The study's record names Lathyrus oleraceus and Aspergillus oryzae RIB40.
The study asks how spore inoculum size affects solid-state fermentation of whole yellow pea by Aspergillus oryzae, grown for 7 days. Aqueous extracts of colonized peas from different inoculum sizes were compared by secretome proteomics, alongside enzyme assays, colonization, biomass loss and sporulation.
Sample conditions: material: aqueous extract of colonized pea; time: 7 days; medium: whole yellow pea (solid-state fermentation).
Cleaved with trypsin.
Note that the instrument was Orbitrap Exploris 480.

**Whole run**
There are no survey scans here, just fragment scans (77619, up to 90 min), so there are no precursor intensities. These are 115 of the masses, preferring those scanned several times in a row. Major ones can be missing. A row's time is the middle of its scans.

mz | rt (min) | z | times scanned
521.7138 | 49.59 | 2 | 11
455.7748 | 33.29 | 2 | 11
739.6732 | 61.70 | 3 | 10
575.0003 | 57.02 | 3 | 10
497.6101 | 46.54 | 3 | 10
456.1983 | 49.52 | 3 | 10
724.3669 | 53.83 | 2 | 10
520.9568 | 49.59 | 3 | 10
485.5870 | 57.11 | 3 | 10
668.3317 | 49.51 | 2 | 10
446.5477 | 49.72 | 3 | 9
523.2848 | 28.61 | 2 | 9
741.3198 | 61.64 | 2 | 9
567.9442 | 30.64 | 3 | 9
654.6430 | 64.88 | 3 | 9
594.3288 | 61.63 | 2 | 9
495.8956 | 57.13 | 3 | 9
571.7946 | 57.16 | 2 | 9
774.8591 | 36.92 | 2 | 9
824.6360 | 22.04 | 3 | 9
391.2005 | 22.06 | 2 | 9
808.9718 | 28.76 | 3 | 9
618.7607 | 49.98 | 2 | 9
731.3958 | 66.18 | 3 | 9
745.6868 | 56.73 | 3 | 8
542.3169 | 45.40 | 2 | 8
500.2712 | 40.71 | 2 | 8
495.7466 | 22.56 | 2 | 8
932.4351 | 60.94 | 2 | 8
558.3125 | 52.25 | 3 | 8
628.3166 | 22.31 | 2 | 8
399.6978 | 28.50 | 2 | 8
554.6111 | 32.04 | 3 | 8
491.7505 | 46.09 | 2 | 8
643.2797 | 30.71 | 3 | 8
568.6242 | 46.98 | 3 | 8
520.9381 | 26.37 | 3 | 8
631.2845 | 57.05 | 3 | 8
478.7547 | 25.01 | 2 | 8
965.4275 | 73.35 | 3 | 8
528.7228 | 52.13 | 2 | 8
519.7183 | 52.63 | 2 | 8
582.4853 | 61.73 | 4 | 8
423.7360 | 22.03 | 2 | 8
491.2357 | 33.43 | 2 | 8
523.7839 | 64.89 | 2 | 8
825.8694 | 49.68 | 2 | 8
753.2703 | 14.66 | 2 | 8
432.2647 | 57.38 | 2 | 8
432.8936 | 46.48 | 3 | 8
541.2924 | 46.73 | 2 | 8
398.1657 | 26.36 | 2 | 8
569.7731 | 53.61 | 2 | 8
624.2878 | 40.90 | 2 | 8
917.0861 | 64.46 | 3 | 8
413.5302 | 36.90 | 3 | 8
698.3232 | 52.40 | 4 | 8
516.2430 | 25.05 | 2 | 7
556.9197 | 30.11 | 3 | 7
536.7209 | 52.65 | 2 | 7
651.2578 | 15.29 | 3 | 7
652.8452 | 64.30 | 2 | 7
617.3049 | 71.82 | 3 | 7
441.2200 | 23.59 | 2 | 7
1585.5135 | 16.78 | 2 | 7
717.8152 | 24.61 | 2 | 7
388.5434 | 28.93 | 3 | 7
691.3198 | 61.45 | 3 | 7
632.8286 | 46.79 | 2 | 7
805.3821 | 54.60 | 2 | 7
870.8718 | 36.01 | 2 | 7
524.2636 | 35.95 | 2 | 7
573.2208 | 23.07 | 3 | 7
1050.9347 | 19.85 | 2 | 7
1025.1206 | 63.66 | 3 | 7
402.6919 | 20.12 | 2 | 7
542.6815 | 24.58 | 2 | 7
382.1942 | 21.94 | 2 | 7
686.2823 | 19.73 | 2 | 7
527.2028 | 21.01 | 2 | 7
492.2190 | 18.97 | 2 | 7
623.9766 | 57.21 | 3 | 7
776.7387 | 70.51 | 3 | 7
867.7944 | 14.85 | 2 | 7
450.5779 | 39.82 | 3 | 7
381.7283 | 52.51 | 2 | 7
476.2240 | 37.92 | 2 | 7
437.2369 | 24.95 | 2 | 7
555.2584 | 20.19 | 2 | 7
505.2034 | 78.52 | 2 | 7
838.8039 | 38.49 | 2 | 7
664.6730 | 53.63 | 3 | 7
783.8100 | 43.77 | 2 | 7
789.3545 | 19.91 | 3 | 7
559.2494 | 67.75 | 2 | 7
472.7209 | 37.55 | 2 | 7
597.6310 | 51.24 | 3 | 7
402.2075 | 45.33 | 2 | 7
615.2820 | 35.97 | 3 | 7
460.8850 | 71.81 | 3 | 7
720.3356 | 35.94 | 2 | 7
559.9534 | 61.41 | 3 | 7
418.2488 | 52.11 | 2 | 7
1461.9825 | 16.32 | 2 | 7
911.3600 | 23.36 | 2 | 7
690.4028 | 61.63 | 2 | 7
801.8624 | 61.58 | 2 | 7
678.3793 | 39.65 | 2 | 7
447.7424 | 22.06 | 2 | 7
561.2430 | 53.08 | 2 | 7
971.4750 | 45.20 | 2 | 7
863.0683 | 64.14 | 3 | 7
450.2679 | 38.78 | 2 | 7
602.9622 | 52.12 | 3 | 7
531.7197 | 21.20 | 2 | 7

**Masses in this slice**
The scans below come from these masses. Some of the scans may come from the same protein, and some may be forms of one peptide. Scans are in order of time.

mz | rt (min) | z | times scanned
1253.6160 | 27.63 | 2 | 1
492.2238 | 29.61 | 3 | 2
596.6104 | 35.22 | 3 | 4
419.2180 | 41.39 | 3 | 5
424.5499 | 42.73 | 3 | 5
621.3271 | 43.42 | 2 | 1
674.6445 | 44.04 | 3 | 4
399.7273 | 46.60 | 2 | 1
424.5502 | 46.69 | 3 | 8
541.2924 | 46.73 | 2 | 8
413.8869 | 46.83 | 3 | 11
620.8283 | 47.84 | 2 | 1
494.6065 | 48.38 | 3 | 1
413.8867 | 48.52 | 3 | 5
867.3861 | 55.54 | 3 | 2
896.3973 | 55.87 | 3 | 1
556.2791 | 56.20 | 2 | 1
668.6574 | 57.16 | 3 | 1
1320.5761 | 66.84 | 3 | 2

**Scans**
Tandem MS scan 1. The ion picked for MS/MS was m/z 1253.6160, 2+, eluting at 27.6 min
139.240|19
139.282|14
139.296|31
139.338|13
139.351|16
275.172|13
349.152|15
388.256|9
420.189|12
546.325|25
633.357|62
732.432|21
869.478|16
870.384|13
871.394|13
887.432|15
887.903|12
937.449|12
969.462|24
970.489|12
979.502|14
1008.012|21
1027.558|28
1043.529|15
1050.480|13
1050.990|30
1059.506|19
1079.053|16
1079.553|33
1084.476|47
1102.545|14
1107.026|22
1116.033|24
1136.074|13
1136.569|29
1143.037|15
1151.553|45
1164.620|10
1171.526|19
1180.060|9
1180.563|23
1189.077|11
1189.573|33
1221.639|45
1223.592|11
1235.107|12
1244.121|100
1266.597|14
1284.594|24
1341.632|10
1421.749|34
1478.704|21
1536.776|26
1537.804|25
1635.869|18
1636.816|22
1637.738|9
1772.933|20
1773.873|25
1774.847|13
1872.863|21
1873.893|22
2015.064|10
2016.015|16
Explained peaks:
- y3, 275.172
- y4, 388.256
- y6, 546.325
- y7, 633.357
- y8, 732.432
- y9, 869.478
- y11, 1027.558
- y12, 1164.620
- y13, 1221.639
- y15, 1421.749
- y16, 1536.776
- y17, 1635.869
- y18, 1772.933
- y20^2+, 979.502
- y21^2+, 1008.012
- y22^2+, 1043.529
- y23^2+, 1079.053
- y24^2+, 1136.074
- b3, 349.152
- b4, 420.189
- b9, 870.384
- b10, 969.462
- b11, 1084.476
- b12, 1171.526
- b13, 1284.594
- b14, 1341.632
- b15, 1478.704
- b19, 1872.863
- b22^2+, 1059.506
- b23^2+, 1116.033
- b24^2+, 1151.553
- b25^2+, 1180.060
- y20-H2O^2+, 970.489
- b13-H2O, 1266.597
- b22-H2O^2+, 1050.480
- b22-NH3^2+, 1050.990
- b23-H2O^2+, 1107.026
- b24-NH3^2+, 1143.037
- precursor-H2O^2+, 1244.121
- b9 13C, 871.394
- y23^2+ 13C, 1079.553
- y24^2+ 13C, 1136.569
- b25^2+ 13C, 1180.563
Rank 1: AYNAAGGQHVDSIGHGTHVSGTIAGK isolated at M+1
Confidence: 0.99
Source protein: Alkaline protease 1 (alp1, P12547)

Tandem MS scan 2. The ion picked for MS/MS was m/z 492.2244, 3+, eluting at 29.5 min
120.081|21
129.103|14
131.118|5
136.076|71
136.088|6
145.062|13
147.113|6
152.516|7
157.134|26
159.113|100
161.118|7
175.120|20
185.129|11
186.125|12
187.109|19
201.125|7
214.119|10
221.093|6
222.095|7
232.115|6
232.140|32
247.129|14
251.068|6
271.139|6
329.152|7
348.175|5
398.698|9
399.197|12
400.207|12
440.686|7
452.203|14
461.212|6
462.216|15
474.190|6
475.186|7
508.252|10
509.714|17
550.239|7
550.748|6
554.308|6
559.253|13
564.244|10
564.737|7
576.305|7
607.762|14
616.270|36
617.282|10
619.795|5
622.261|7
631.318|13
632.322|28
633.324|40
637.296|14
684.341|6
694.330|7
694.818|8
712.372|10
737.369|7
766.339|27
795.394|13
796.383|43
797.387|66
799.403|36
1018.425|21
Explained peaks:
- y1, 175.120
- y2, 232.140
- y4, 508.252
- y5, 637.296
- y6, 766.339
- y7^2+, 452.203
- y8, 1018.425
- y8^2+, 509.714
- y9^2+, 559.253
- y10^2+, 616.270
- b2, 145.062
- b11^2+, 622.261
- y9-H2O^2+, 550.239
- y10-NH3^2+, 607.762
- internal GVN, 271.139
- immonium F, 120.081
Rank 1: SGVNVDHEEFEGR
Confidence: 0.99
Source protein: Alkaline protease 1 (alp1, P12547)

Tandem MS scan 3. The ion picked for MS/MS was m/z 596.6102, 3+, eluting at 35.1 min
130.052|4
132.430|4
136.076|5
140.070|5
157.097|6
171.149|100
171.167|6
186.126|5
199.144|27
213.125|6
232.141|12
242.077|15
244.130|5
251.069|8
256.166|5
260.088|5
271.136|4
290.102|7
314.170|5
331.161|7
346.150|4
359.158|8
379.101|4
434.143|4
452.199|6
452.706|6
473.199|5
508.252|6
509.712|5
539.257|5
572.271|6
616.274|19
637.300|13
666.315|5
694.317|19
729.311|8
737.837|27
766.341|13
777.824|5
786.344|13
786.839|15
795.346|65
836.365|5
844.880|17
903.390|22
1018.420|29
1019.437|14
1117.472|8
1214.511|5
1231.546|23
Relative to scan 2, the neutral mass is about 313.16 Da heavier. Shared peaks include that scan's y2, y4, y5, y6, y7^2+, y8, y8^2+ and y10^2+.
Explained peaks:
- y2, 232.141
- y4, 508.252
- y5, 637.300
- y6, 766.341
- y7, 903.390
- y7^2+, 452.199
- y8, 1018.420
- y8^2+, 509.712
- y9, 1117.472
- y10, 1231.546
- y10^2+, 616.274
- y12^2+, 694.317
- y13^2+, 737.837
- y14^2+, 795.346
- y15^2+, 844.880
- b2, 199.144
- b3, 314.170
- y10-NH3, 1214.511
- y13-NH3^2+, 729.311
- y14-H2O^2+, 786.344
- y14-NH3^2+, 786.839
- y15-NH3^2+, 836.365
- a2, 171.149
- internal GV, 157.097
- internal DSG-H2O, 242.077
- internal SGV, 244.130
- internal DSG, 260.088
- internal VDSG, 359.158
Rank 1: VVDSGVNVDHEEFEGR
Confidence: 0.99
Source protein: Alkaline protease 1 (alp1, P12547)

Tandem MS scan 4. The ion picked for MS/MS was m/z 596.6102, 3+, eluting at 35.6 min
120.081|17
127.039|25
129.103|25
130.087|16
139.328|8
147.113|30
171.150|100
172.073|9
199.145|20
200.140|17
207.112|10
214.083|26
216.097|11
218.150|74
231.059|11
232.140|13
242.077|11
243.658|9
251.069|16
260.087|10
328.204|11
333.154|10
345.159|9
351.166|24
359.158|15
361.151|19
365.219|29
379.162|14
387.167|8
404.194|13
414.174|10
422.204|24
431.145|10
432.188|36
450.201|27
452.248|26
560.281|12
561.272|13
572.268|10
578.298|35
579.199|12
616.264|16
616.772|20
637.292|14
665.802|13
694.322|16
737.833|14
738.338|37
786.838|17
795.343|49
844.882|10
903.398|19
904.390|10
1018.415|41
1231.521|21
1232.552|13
Same precursor as scan 3 and at about the same time. Recurring here: scan 3's y7, y8, y10, y10^2+, y12^2+, y13^2+, y14^2+ and y15^2+.
Explained peaks:
- y2, 232.140
- y5, 637.292
- y7, 903.398
- y8, 1018.415
- y10, 1231.521
- y10^2+, 616.264
- y11^2+, 665.802
- y12^2+, 694.322
- y13^2+, 737.833
- y14^2+, 795.343
- y15^2+, 844.882
- b2, 199.145
- y14-NH3^2+, 786.838
- a2, 171.150
- internal DSG-H2O, 242.077
- internal DSG, 260.087
- internal VDSG, 359.158
- immonium F, 120.081
Rank 1: VVDSGVNVDHEEFEGR
Confidence: 0.99
Source protein: Alkaline protease 1 (alp1, P12547)

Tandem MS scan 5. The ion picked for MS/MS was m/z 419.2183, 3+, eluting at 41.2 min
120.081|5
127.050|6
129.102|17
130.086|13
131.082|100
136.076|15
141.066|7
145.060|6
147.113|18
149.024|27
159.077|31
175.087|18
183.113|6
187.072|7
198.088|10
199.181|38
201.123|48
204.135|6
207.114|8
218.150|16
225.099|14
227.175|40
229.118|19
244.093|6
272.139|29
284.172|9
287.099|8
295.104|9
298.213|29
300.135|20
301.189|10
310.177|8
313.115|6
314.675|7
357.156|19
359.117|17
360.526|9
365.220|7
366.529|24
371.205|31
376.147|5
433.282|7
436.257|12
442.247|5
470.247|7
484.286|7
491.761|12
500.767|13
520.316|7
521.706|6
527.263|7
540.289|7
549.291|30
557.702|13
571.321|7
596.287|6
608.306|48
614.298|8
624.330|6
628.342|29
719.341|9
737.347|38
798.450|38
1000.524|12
Explained peaks:
- y1, 147.113
- y2, 284.172
- y3, 371.205
- y4, 484.286
- y5, 571.321
- y6, 628.342
- y6^2+, 314.675
- y8, 798.450
- y9, 1000.524
- y9^2+, 500.767
- y10^2+, 549.291
- y10^3+, 366.529
- b2, 159.077
- y1-H2O, 129.102
- y1-NH3, 130.086
- y9-H2O^2+, 491.761
- y10-H2O^2+, 540.289
- b2-H2O, 141.066
- a2, 131.082
- internal PW(+15.99)G, 357.156
- internal PW(+15.99)GLG, 527.263
- internal PW(+15.99)GLGS, 614.298
Rank 1: SAPW(+15.99)GLGSISHK
Confidence: 0.90
Source protein: Alkaline protease 1 (alp1, P12547)

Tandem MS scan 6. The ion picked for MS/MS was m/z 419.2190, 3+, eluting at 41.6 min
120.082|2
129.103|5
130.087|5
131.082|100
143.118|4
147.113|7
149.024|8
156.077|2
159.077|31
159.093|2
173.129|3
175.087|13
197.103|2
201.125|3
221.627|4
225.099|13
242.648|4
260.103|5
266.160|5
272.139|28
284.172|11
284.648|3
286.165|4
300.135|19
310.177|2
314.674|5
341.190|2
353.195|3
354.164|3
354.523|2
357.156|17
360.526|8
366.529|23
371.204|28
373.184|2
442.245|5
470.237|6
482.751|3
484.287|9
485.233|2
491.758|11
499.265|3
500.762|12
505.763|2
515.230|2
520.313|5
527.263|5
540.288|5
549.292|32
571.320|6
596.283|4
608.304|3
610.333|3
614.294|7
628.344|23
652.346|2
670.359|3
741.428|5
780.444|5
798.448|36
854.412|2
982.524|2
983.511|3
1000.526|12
The same precursor as scan 5 and at about the same time. The peaks in common include scan 5's y5, y6, y6^2+, y8, y9, y9^2+, y10^2+ and y10^3+.
Explained peaks:
- y1, 147.113
- y2, 284.172
- y3, 371.204
- y4, 484.287
- y4^2+, 242.648
- y5, 571.320
- y5^2+, 286.165
- y6, 628.344
- y6^2+, 314.674
- y7, 741.428
- y8, 798.448
- y9, 1000.526
- y9^2+, 500.762
- y10^2+, 549.292
- y10^3+, 366.529
- b2, 159.077
- b5, 515.230
- y1-H2O, 129.103
- y1-NH3, 130.087
- y2-H2O, 266.160
- y3-H2O, 353.195
- y6-H2O, 610.333
- y8-H2O, 780.444
- y9-H2O^2+, 491.758
- y10-H2O^2+, 540.288
- a2, 131.082
- internal SI-CO, 173.129
- internal SH-CO, 197.103
- internal SI, 201.125
- internal SH, 225.099
- internal W(+15.99)G, 260.103
- internal PW(+15.99)-CO, 272.139
- internal PW(+15.99), 300.135
- internal PW(+15.99)G, 357.156
- internal PW(+15.99)GL, 470.237
- internal PW(+15.99)GLG, 527.263
- internal PW(+15.99)GLGS, 614.294
- immonium W, 159.093
Rank 1: SAPW(+15.99)GLGSISHK
Confidence: 0.90
Source protein: Alkaline protease 1 (alp1, P12547)

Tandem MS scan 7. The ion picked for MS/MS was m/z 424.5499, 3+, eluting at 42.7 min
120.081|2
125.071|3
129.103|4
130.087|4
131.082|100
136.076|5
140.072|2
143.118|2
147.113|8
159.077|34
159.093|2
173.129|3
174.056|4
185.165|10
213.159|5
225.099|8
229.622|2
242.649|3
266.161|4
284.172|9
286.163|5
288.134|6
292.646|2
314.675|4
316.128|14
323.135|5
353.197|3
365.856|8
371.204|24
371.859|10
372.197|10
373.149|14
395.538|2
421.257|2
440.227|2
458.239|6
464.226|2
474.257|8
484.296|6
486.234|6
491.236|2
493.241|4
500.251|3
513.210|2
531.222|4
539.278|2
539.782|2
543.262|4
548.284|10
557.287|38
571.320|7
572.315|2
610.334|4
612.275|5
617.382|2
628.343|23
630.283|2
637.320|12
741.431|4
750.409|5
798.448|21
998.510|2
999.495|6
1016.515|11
Relative to scan 6, the neutral mass is about 15.99 Da heavier. Recurring here: that scan's y3, y4^2+, y5, y5^2+, y6, y6^2+, y7 and y8. Moved by the same mass, divided by the ion's charge: scan 6's b5 to 531.222, y9 to 1016.515, y10^2+ to 557.287, y10^3+ to 371.859.
Explained peaks:
- y1, 147.113
- y2, 284.172
- y3, 371.204
- y4^2+, 242.649
- y5, 571.320
- y5^2+, 286.163
- y6, 628.343
- y6^2+, 314.675
- y7, 741.431
- y8, 798.448
- y9, 1016.515
- y10^2+, 557.287
- y10^3+, 371.859
- y11^3+, 395.538
- b2, 159.077
- b5, 531.222
- y1-H2O, 129.103
- y1-NH3, 130.087
- y2-H2O, 266.161
- y3-H2O, 353.197
- y6-H2O, 610.334
- y9-H2O, 998.510
- y9-NH3, 999.495
- y9-NH3^2+, 500.251
- y10-H2O^2+, 548.284
- b5-H2O, 513.210
- a2, 131.082
- internal SH, 225.099
- internal PW(+31.99)-CO, 288.134
- internal PW(+31.99), 316.128
- internal PW(+31.99)G, 373.149
- internal PW(+31.99)GL, 486.234
- immonium W, 159.093
- y10^3+ 13C, 372.197
Rank 1: SAPW(+31.99)GLGSISHK
Confidence: 0.90
Source protein: Alkaline protease 1 (alp1, P12547)

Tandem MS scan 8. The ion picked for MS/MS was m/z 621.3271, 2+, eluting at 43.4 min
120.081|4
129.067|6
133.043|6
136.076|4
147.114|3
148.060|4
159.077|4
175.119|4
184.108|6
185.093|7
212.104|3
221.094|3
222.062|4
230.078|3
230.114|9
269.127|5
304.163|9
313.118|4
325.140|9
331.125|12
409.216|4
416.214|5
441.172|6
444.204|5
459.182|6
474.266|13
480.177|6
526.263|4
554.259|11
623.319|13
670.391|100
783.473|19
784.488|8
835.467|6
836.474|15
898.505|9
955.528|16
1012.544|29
Explained peaks:
- y1, 175.119
- y2, 304.163
- y4, 474.266
- y6, 670.391
- y7, 783.473
- y8, 898.505
- y9, 955.528
- y10, 1012.544
- b2, 129.067
- b3, 230.114
- b6, 459.182
- b3-H2O, 212.104
- b4-H2O, 269.127
- b6-H2O, 441.172
- b7-H2O, 554.259
- internal TG, 159.077
- internal GGD, 230.078
- internal TGGD, 331.125
Rank 1: GATGGDLPVGIER
Confidence: 0.99
Source protein: Alkaline protease 1 (alp1, P12547)

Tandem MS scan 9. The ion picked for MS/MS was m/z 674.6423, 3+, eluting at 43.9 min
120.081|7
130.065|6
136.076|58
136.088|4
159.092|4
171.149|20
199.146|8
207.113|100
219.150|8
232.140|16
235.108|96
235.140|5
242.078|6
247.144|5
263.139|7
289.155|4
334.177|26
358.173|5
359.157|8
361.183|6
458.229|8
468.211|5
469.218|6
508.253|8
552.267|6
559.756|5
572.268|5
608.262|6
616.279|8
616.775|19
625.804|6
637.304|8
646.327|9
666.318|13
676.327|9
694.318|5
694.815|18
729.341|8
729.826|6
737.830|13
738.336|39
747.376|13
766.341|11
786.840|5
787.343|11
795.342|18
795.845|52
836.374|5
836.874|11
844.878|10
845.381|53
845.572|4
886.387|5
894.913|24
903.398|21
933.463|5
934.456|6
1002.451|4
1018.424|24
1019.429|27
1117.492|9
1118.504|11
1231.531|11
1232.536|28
Against scan 3, this peptide measures about 234.10 Da heavier. Shared peaks include scan 3's y8, y9, y10, y10^2+, y12^2+, y13^2+, y14^2+ and y15^2+.
Explained peaks:
- y2, 232.140
- y3, 361.183
- y4, 508.253
- y5, 637.304
- y6, 766.341
- y7, 903.398
- y8, 1018.424
- y9, 1117.492
- y10, 1231.531
- y10^2+, 616.279
- y12^2+, 694.318
- y13^2+, 737.830
- y14^2+, 795.342
- y15^2+, 844.878
- b2, 235.108
- b3, 334.177
- y14-NH3^2+, 786.840
- y15-NH3^2+, 836.374
- a2, 207.113
- internal VV-CO, 171.149
- internal VV, 199.146
- internal YV, 263.139
- internal SGVN, 358.173
- internal VDSG, 359.157
- immonium F, 120.081
- immonium Y, 136.076
- y8 13C, 1019.429
- y9 13C, 1118.504
Rank 1: AYVVDSGVNVDHEEFEGR
Confidence: 0.99
Source protein: Alkaline protease 1 (alp1, P12547)

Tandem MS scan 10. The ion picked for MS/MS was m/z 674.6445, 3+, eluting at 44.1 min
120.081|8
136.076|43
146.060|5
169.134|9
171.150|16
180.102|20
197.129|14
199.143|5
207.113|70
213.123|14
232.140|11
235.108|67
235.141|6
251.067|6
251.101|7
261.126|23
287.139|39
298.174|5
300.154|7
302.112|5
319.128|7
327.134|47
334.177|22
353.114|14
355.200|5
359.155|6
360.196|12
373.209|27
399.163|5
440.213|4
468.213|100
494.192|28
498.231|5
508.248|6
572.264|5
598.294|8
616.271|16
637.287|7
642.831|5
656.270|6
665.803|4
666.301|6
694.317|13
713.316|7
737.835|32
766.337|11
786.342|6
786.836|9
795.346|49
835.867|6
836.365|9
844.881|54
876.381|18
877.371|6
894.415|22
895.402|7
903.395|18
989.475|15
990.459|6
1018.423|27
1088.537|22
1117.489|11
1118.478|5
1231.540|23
Same precursor as scan 9 and at about the same time. The peaks in common include that scan's y8, y9, y10, y10^2+, y12^2+, y13^2+, y14^2+ and y15^2+.
Explained peaks:
- y2, 232.140
- y4, 508.248
- y6, 766.337
- y7, 903.395
- y8, 1018.423
- y9, 1117.489
- y10, 1231.540
- y10^2+, 616.271
- y11^2+, 665.803
- y12^2+, 694.317
- y13^2+, 737.835
- y14^2+, 795.346
- y15^2+, 844.881
- y16^2+, 894.415
- b2, 235.108
- b3, 334.177
- y14-H2O^2+, 786.342
- y14-NH3^2+, 786.836
- y15-H2O^2+, 835.867
- y15-NH3^2+, 836.365
- a2, 207.113
- internal VV-CO, 171.150
- internal VV, 199.143
- internal VDSG, 359.155
- immonium F, 120.081
- immonium Y, 136.076
- y11^2+ 13C, 666.301
Rank 1: AYVVDSGVNVDHEEFEGR
Confidence: 0.99
Source protein: Alkaline protease 1 (alp1, P12547)

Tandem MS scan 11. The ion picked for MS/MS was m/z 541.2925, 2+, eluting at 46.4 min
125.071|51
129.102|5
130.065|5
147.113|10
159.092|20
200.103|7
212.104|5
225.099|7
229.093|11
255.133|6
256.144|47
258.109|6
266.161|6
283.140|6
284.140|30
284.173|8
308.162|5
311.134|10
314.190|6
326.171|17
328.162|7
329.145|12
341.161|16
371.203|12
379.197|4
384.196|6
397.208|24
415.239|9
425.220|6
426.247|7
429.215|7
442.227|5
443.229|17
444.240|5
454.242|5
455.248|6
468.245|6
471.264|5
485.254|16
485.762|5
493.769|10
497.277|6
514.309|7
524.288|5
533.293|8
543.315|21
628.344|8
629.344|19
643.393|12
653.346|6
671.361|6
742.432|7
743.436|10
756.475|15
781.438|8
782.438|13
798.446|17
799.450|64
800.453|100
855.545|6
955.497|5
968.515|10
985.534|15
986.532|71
Relative to scan 5, this peptide measures about 174.06 Da lighter. Recurring here: scan 5's y1, y2, y3, y6 and y8.
Explained peaks:
- y1, 147.113
- y2, 284.173
- y3, 371.203
- y6, 628.344
- y8, 798.446
- b2, 284.140
- b3, 341.161
- b4, 454.242
- b9^2+, 468.245
- y1-H2O, 129.102
- y2-H2O, 266.161
- a2, 256.144
- a4, 426.247
- immonium W, 159.092
Rank 1: PWGLGSISHK
Confidence: 0.99
Source protein: Alkaline protease 1 (alp1, P12547)

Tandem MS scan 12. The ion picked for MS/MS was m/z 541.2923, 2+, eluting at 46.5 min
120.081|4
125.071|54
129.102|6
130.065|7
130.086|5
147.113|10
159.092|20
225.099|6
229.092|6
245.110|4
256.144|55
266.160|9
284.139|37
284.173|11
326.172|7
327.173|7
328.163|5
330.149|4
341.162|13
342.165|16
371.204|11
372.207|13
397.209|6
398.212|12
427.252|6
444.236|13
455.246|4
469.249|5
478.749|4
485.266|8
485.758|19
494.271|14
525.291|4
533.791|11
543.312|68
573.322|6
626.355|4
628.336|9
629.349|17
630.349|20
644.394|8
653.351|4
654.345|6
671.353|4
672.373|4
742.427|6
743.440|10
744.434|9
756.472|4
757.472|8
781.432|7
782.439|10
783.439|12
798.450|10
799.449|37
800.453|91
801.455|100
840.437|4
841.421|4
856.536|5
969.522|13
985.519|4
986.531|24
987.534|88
The same precursor as scan 11 and at about the same time. Recurring here: scan 11's b2, b3, y1, y2, y3, y6 and y8.
Explained peaks:
- y1, 147.113
- y2, 284.173
- y3, 371.204
- y6, 628.336
- y8, 798.450
- b2, 284.139
- b3, 341.162
- y1-H2O, 129.102
- y1-NH3, 130.086
- y2-H2O, 266.160
- y8-NH3, 781.432
- a2, 256.144
- immonium W, 159.092
Rank 1: PWGLGSISHK
Confidence: 0.80
Source protein: Alkaline protease 1 (alp1, P12547), if the peptide is right

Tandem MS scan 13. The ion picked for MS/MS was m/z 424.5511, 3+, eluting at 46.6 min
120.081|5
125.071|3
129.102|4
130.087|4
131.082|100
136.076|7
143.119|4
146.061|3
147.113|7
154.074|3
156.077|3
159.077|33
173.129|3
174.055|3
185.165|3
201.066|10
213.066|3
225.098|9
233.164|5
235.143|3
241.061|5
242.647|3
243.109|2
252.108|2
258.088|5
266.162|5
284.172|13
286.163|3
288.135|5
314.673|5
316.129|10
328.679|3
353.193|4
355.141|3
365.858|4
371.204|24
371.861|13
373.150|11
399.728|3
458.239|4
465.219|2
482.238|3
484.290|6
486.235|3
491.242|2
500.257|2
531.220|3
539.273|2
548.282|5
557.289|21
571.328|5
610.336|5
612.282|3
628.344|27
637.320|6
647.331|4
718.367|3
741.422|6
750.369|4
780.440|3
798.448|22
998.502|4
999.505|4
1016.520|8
Same precursor as scan 7, but 4 min later. Recurring here: scan 7's y5^2+, y6, y6^2+, y7, y8, y9, y10^2+ and y10^3+.
Explained peaks:
- y1, 147.113
- y2, 284.172
- y3, 371.204
- y4, 484.290
- y4^2+, 242.647
- y5, 571.328
- y5^2+, 286.163
- y6, 628.344
- y6^2+, 314.673
- y7, 741.422
- y8, 798.448
- y8^2+, 399.728
- y9, 1016.520
- y10^2+, 557.289
- y10^3+, 371.861
- b2, 159.077
- b5, 531.220
- y1-H2O, 129.102
- y1-NH3, 130.087
- y2-H2O, 266.162
- y3-H2O, 353.193
- y6-H2O, 610.336
- y8-H2O, 780.440
- y9-H2O, 998.502
- y9-NH3, 999.505
- y9-NH3^2+, 500.257
- y10-H2O^2+, 548.282
- a2, 131.082
- internal SH, 225.098
- internal PW(+31.99)-CO, 288.135
- internal PW(+31.99), 316.129
- internal PW(+31.99)G, 373.150
- internal PW(+31.99)GL, 486.235
Rank 1: SAPW(+31.99)GLGSISHK
Confidence: 0.90
Source protein: Alkaline protease 1 (alp1, P12547)

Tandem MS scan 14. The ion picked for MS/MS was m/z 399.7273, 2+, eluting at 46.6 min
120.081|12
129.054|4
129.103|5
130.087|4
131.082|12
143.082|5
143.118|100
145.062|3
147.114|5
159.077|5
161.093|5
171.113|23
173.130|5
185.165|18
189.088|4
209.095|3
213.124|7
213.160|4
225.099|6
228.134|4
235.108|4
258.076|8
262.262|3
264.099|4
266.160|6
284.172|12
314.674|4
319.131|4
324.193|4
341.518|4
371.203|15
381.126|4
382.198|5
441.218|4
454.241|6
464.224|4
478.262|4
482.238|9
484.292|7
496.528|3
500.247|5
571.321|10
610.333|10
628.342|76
Against scan 11, the neutral mass is about 283.13 Da lighter. Recurring here: scan 11's y1, y2, y3 and y6. Shifted by that mass: that scan's b4 to 171.113 (b2 here).
Explained peaks:
- y1, 147.114
- y2, 284.172
- y3, 371.203
- y4, 484.292
- y5, 571.321
- y6, 628.342
- y6^2+, 314.674
- b2, 171.113
- b3, 228.134
- y1-H2O, 129.103
- y1-NH3, 130.087
- y2-H2O, 266.160
- y6-H2O, 610.333
- a2, 143.118
- internal GS, 145.062
- internal SH, 225.099
Rank 1: GLGSISHK
Confidence: 0.99
Source protein: Alkaline protease 1 (alp1, P12547)

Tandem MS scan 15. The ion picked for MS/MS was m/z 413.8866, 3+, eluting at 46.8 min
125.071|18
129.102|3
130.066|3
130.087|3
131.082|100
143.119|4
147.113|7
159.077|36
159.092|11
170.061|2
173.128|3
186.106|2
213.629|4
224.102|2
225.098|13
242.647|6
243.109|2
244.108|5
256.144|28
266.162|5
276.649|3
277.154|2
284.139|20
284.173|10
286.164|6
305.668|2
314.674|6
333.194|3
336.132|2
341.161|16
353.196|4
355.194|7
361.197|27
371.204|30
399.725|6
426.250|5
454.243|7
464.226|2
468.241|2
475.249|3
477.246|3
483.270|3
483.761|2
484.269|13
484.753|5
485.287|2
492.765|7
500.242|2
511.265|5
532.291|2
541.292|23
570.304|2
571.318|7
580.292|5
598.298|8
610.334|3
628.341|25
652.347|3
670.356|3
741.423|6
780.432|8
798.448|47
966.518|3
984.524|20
Against scan 5, this peptide measures about 16.00 Da lighter. Shared peaks include scan 5's b2, y1, y2, y3, y5, y6, y6^2+ and y8. Shifted by that mass, divided by the ion's charge: that scan's y9 to 984.524, y9^2+ to 492.765, y10^2+ to 541.292, y10^3+ to 361.197.
Explained peaks:
- y1, 147.113
- y2, 284.173
- y3, 371.204
- y3^2+, 186.106
- y4^2+, 242.647
- y5, 571.318
- y5^2+, 286.164
- y6, 628.341
- y6^2+, 314.674
- y7, 741.423
- y8, 798.448
- y8^2+, 399.725
- y9, 984.524
- y9^2+, 492.765
- y10^2+, 541.292
- y10^3+, 361.197
- b2, 159.077
- y1-H2O, 129.102
- y1-NH3, 130.087
- y2-H2O, 266.162
- y3-H2O, 353.196
- y5-H2O^2+, 277.154
- y6-H2O, 610.334
- y6-H2O^2+, 305.668
- y8-H2O, 780.432
- y9-H2O, 966.518
- y9-H2O^2+, 483.761
- y10-H2O^2+, 532.291
- a2, 131.082
- internal SH, 225.098
- internal WG, 244.108
- internal PW-CO, 256.144
- internal PW, 284.139
- internal PWG, 341.161
- internal PWGL, 454.243
- internal PWGLG, 511.265
- internal PWGLGS, 598.298
- immonium W, 159.092
Rank 1: SAPWGLGSISHK
Confidence: 0.99
Source protein: Alkaline protease 1 (alp1, P12547)

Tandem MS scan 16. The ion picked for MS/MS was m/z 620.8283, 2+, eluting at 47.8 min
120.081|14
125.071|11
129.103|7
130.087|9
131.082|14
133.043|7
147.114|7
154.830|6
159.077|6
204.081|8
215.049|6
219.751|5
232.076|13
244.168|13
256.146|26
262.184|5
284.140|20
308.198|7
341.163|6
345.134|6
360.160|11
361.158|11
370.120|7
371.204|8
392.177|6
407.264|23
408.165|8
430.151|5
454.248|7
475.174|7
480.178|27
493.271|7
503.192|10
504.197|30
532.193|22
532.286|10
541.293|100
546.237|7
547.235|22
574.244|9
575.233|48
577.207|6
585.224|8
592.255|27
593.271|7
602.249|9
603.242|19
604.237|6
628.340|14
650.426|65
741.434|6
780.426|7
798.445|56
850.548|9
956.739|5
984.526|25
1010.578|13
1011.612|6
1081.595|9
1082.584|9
Explained peaks:
- y1, 147.114
- y3, 371.204
- y6, 628.340
- y7, 741.434
- y8, 798.445
- y9, 984.526
- y10^2+, 541.293
- b2, 159.077
- y1-H2O, 129.103
- y1-NH3, 130.087
- y10-H2O^2+, 532.286
- a2, 131.082
- internal PWG, 341.163
- internal PWGL, 454.248
Rank 1: SAPWGLGSISHK isolated at M+1
Confidence: 0.99
Source protein: Alkaline protease 1 (alp1, P12547)

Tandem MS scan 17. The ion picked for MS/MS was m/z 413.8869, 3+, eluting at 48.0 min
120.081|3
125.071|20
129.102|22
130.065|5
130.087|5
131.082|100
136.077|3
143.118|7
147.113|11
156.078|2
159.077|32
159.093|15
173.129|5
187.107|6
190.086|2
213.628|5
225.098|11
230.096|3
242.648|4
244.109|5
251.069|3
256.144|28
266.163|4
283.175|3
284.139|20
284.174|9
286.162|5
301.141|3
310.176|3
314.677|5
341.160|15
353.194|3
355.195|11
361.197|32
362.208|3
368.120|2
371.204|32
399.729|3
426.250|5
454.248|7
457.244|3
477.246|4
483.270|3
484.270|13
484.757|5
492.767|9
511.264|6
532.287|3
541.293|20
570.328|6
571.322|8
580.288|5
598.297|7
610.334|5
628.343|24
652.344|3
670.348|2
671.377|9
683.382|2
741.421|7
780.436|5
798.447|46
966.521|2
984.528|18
The same precursor as scan 15. Shared peaks include that scan's y6^2+, y7, y8, y8^2+, y9, y9^2+, y10^2+ and y10^3+.
Explained peaks:
- y1, 147.113
- y2, 284.174
- y3, 371.204
- y4^2+, 242.648
- y5, 571.322
- y5^2+, 286.162
- y6, 628.343
- y6^2+, 314.677
- y7, 741.421
- y8, 798.447
- y8^2+, 399.729
- y9, 984.528
- y9^2+, 492.767
- y10^2+, 541.293
- y10^3+, 361.197
- b2, 159.077
- y1-H2O, 129.102
- y1-NH3, 130.087
- y2-H2O, 266.163
- y3-H2O, 353.194
- y6-H2O, 610.334
- y7-H2O^2+, 362.208
- y8-H2O, 780.436
- y9-H2O, 966.521
- y10-H2O^2+, 532.287
- a2, 131.082
- internal SH, 225.098
- internal WG, 244.109
- internal PW-CO, 256.144
- internal PW, 284.139
- internal PWG, 341.160
- internal PWGL, 454.248
- internal PWGLG, 511.264
- internal PWGLGS, 598.297
- immonium W, 159.093
Rank 1: SAPWGLGSISHK
Confidence: 0.99
Source protein: Alkaline protease 1 (alp1, P12547)

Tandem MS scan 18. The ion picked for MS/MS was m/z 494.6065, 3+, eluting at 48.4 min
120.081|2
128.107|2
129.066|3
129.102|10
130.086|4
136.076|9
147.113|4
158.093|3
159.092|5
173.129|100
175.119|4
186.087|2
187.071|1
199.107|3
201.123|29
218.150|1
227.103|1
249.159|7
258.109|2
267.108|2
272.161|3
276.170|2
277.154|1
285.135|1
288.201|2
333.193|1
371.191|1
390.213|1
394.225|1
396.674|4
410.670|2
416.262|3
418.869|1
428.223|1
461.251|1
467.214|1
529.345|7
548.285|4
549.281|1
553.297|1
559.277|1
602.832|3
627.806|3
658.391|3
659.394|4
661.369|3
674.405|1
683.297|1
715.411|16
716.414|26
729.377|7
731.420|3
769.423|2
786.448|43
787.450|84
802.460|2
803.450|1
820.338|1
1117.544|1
Explained peaks:
- y1, 147.113
- y2, 218.150
- y7, 729.377
- y10^2+, 553.297
- y11^2+, 602.832
- b2, 277.154
- y1-H2O, 129.102
- y1-NH3, 130.086
- y2-NH3, 201.123
- a2, 249.159
- immonium F, 120.081
- immonium Y, 136.076
Rank 1: YIVTFKPGIDEAK isolated at M+1
Confidence: 0.75
Source protein: Alkaline protease 1 (alp1, P12547), if the peptide is right

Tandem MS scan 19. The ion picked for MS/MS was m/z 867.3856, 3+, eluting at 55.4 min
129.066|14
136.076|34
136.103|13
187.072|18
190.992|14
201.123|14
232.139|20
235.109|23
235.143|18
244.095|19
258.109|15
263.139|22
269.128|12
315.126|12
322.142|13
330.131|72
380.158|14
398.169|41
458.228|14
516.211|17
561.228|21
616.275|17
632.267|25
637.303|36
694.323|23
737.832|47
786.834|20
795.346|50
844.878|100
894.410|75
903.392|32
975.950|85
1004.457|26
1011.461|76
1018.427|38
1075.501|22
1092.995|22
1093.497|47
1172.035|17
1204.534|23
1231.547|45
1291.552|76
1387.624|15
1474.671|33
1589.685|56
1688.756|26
Against scan 10, this peptide measures about 578.22 Da heavier. The peaks in common include scan 10's y8, y10, y10^2+, y12^2+, y13^2+, y14^2+, y15^2+ and y16^2+.
Explained peaks:
- y2, 232.139
- y5, 637.303
- y7, 903.392
- y8, 1018.427
- y10, 1231.547
- y10^2+, 616.275
- y12, 1387.624
- y12^2+, 694.323
- y13, 1474.671
- y13^2+, 737.832
- y14, 1589.685
- y14^2+, 795.346
- y15, 1688.756
- y15^2+, 844.878
- y16^2+, 894.410
- y17^2+, 975.950
- y19^2+, 1092.995
- y21^2+, 1172.035
- b2, 129.066
- b3, 258.109
- b4, 315.126
- b10, 1011.461
- y14-NH3^2+, 786.834
- b5-H2O, 398.169
- b6-H2O, 561.228
- b7-H2O, 632.267
- b23-H2O^2+, 1204.534
- internal GE, 187.072
- internal YA, 235.109
- internal YV-CO, 235.143
- internal GEG, 244.095
- internal YV, 263.139
- internal GTY, 322.142
- immonium Y, 136.076
- y19^2+ 13C, 1093.497
Rank 1: AGEGTYAYVVDSGVNVDHEEFEGR
Confidence: 0.99
Source protein: Alkaline protease 1 (alp1, P12547)

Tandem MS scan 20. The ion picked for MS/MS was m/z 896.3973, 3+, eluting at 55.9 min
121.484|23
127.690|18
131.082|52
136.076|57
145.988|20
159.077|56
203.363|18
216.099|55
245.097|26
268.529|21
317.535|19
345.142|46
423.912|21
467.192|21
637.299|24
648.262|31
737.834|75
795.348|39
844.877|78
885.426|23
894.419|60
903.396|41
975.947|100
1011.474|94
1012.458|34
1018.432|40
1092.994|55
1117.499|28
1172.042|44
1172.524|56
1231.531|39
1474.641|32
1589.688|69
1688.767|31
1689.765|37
Against scan 19, this peptide measures about 87.04 Da heavier. Recurring here: that scan's y14, y14^2+, y15, y15^2+, y16^2+, y17^2+, y19^2+ and y21^2+. Shifted by that mass: scan 19's b2 to 216.099 (b3 here), b3 to 345.142 (b4 here).
Explained peaks:
- y5, 637.299
- y7, 903.396
- y8, 1018.432
- y9, 1117.499
- y10, 1231.531
- y13, 1474.641
- y13^2+, 737.834
- y14, 1589.688
- y14^2+, 795.348
- y15, 1688.767
- y15^2+, 844.877
- y16^2+, 894.419
- y17^2+, 975.947
- y18^2+, 1011.474
- y19^2+, 1092.994
- y21^2+, 1172.042
- b2, 159.077
- b3, 216.099
- b4, 345.142
- b7-H2O, 648.262
- a2, 131.082
- immonium Y, 136.076
- y15 13C, 1689.765
Rank 1: SAGEGTYAYVVDSGVNVDHEEFEGR
Confidence: 0.99
Source protein: Alkaline protease 1 (alp1, P12547)

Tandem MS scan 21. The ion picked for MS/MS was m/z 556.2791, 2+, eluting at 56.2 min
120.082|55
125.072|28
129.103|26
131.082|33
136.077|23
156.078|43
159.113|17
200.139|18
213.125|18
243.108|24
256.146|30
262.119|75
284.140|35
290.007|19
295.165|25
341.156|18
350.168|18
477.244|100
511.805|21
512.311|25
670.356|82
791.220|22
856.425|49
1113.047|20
Against scan 15, the neutral mass is about 128.09 Da lighter. Shifted by that mass, divided by the ion's charge: that scan's y2 to 156.078 (y1 here), y3 to 243.108 (y2 here), y8 to 670.356 (y7 here), y9 to 856.425 (y8 here), y10^2+ to 477.244 (y9^2+ here).
Explained peaks:
- y1, 156.078
- y2, 243.108
- y7, 670.356
- y8, 856.425
- y9^2+, 477.244
- a2, 131.082
- internal PW-CO, 256.146
- internal PW, 284.140
Rank 1: SAPWGLGSISH
Confidence: 0.99
Source protein: Alkaline protease 1 (alp1, P12547)

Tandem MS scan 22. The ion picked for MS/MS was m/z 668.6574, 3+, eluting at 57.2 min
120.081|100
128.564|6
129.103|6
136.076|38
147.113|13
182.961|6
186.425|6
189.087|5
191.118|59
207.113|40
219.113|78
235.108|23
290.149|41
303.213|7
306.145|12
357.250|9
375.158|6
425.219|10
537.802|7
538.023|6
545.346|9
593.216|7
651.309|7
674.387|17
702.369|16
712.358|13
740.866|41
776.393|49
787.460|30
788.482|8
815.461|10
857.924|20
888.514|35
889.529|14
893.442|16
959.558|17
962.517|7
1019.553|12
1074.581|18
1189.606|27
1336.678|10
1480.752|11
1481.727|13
Explained peaks:
- y1, 147.113
- y2, 303.213
- y4, 545.346
- y5, 674.387
- y6, 787.460
- y7, 888.514
- y8, 959.558
- y9, 1074.581
- y9^2+, 537.802
- y10, 1189.606
- y11, 1336.678
- y12^2+, 712.358
- y13, 1480.752
- y13^2+, 740.866
- y14^2+, 776.393
- y15^2+, 857.924
- y16^2+, 893.442
- b2, 219.113
- b3, 290.149
- y1-H2O, 129.103
- a2, 191.118
- internal AY-CO, 207.113
- internal AY, 235.108
- internal AAY, 306.145
- immonium F, 120.081
- immonium Y, 136.076
Rank 1: FAAYAGSFDDATIEEIRK
Confidence: 0.99
Source protein: Alkaline protease 1 (alp1, P12547)

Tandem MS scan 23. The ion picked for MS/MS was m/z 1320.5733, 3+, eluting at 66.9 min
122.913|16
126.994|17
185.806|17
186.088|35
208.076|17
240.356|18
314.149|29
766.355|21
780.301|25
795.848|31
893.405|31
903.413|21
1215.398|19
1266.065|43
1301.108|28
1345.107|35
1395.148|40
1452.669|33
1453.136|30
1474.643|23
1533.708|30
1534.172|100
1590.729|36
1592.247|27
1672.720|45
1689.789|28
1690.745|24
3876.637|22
Explained peaks:
- y6, 766.355
- y7, 903.413
- y14^2+, 795.848
- y24^2+, 1301.108
- y26^2+, 1395.148
- y28^2+, 1534.172
- y29^2+, 1590.729
- b2, 186.088
- b3, 314.149
- b7, 780.301
- b8, 893.405
- y15-NH3, 1672.720
Rank 1: GQQSTDYIYDTSAGEGTYAYVVDSGVN(+0.98)VDHEEFEGR
Confidence: 0.50
Source protein: Alkaline protease 1 (alp1, P12547), if the peptide is right

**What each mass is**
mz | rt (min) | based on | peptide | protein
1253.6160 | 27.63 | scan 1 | AYNAAGGQHVDSIGHGTHVSGTIAGK isolated at M+1 | alp1
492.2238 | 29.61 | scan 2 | SGVNVDHEEFEGR | alp1
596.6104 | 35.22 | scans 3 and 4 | VVDSGVNVDHEEFEGR | alp1
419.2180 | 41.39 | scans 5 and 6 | SAPW(+15.99)GLGSISHK | alp1
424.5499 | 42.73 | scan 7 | SAPW(+31.99)GLGSISHK | alp1
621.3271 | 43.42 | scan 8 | GATGGDLPVGIER | alp1
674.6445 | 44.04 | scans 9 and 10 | AYVVDSGVNVDHEEFEGR | alp1
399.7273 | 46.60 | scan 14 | GLGSISHK | alp1
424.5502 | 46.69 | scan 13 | SAPW(+31.99)GLGSISHK | alp1
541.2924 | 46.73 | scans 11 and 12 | PWGLGSISHK | alp1
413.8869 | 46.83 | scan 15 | SAPWGLGSISHK | alp1
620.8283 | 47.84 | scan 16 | SAPWGLGSISHK isolated at M+1 | alp1
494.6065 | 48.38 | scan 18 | YIVTFKPGIDEAK isolated at M+1 (uncertain) | alp1, if the peptide is right
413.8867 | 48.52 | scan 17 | SAPWGLGSISHK | alp1
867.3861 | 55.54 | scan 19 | AGEGTYAYVVDSGVNVDHEEFEGR | alp1
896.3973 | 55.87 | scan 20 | SAGEGTYAYVVDSGVNVDHEEFEGR | alp1
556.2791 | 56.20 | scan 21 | SAPWGLGSISH | alp1
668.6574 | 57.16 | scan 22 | FAAYAGSFDDATIEEIRK | alp1
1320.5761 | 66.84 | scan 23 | GQQSTDYIYDTSAGEGTYAYVVDSGVN(+0.98)VDHEEFEGR (only a guess) | alp1, if the peptide is right

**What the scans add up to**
- Scans 1, 2, 3, 4, 5, 6, 7, 8, 9, 10, 11, 13, 14, 15, 16, 17, 19, 20, 21 and 22: 12 peptides of Alkaline protease 1 (alp1, P12547). These scans cover residues 69-81, 88-105, 128-139, 151-175 and 179-204 of its 403 residues. Scans 12, 18 and 23 may belong here too.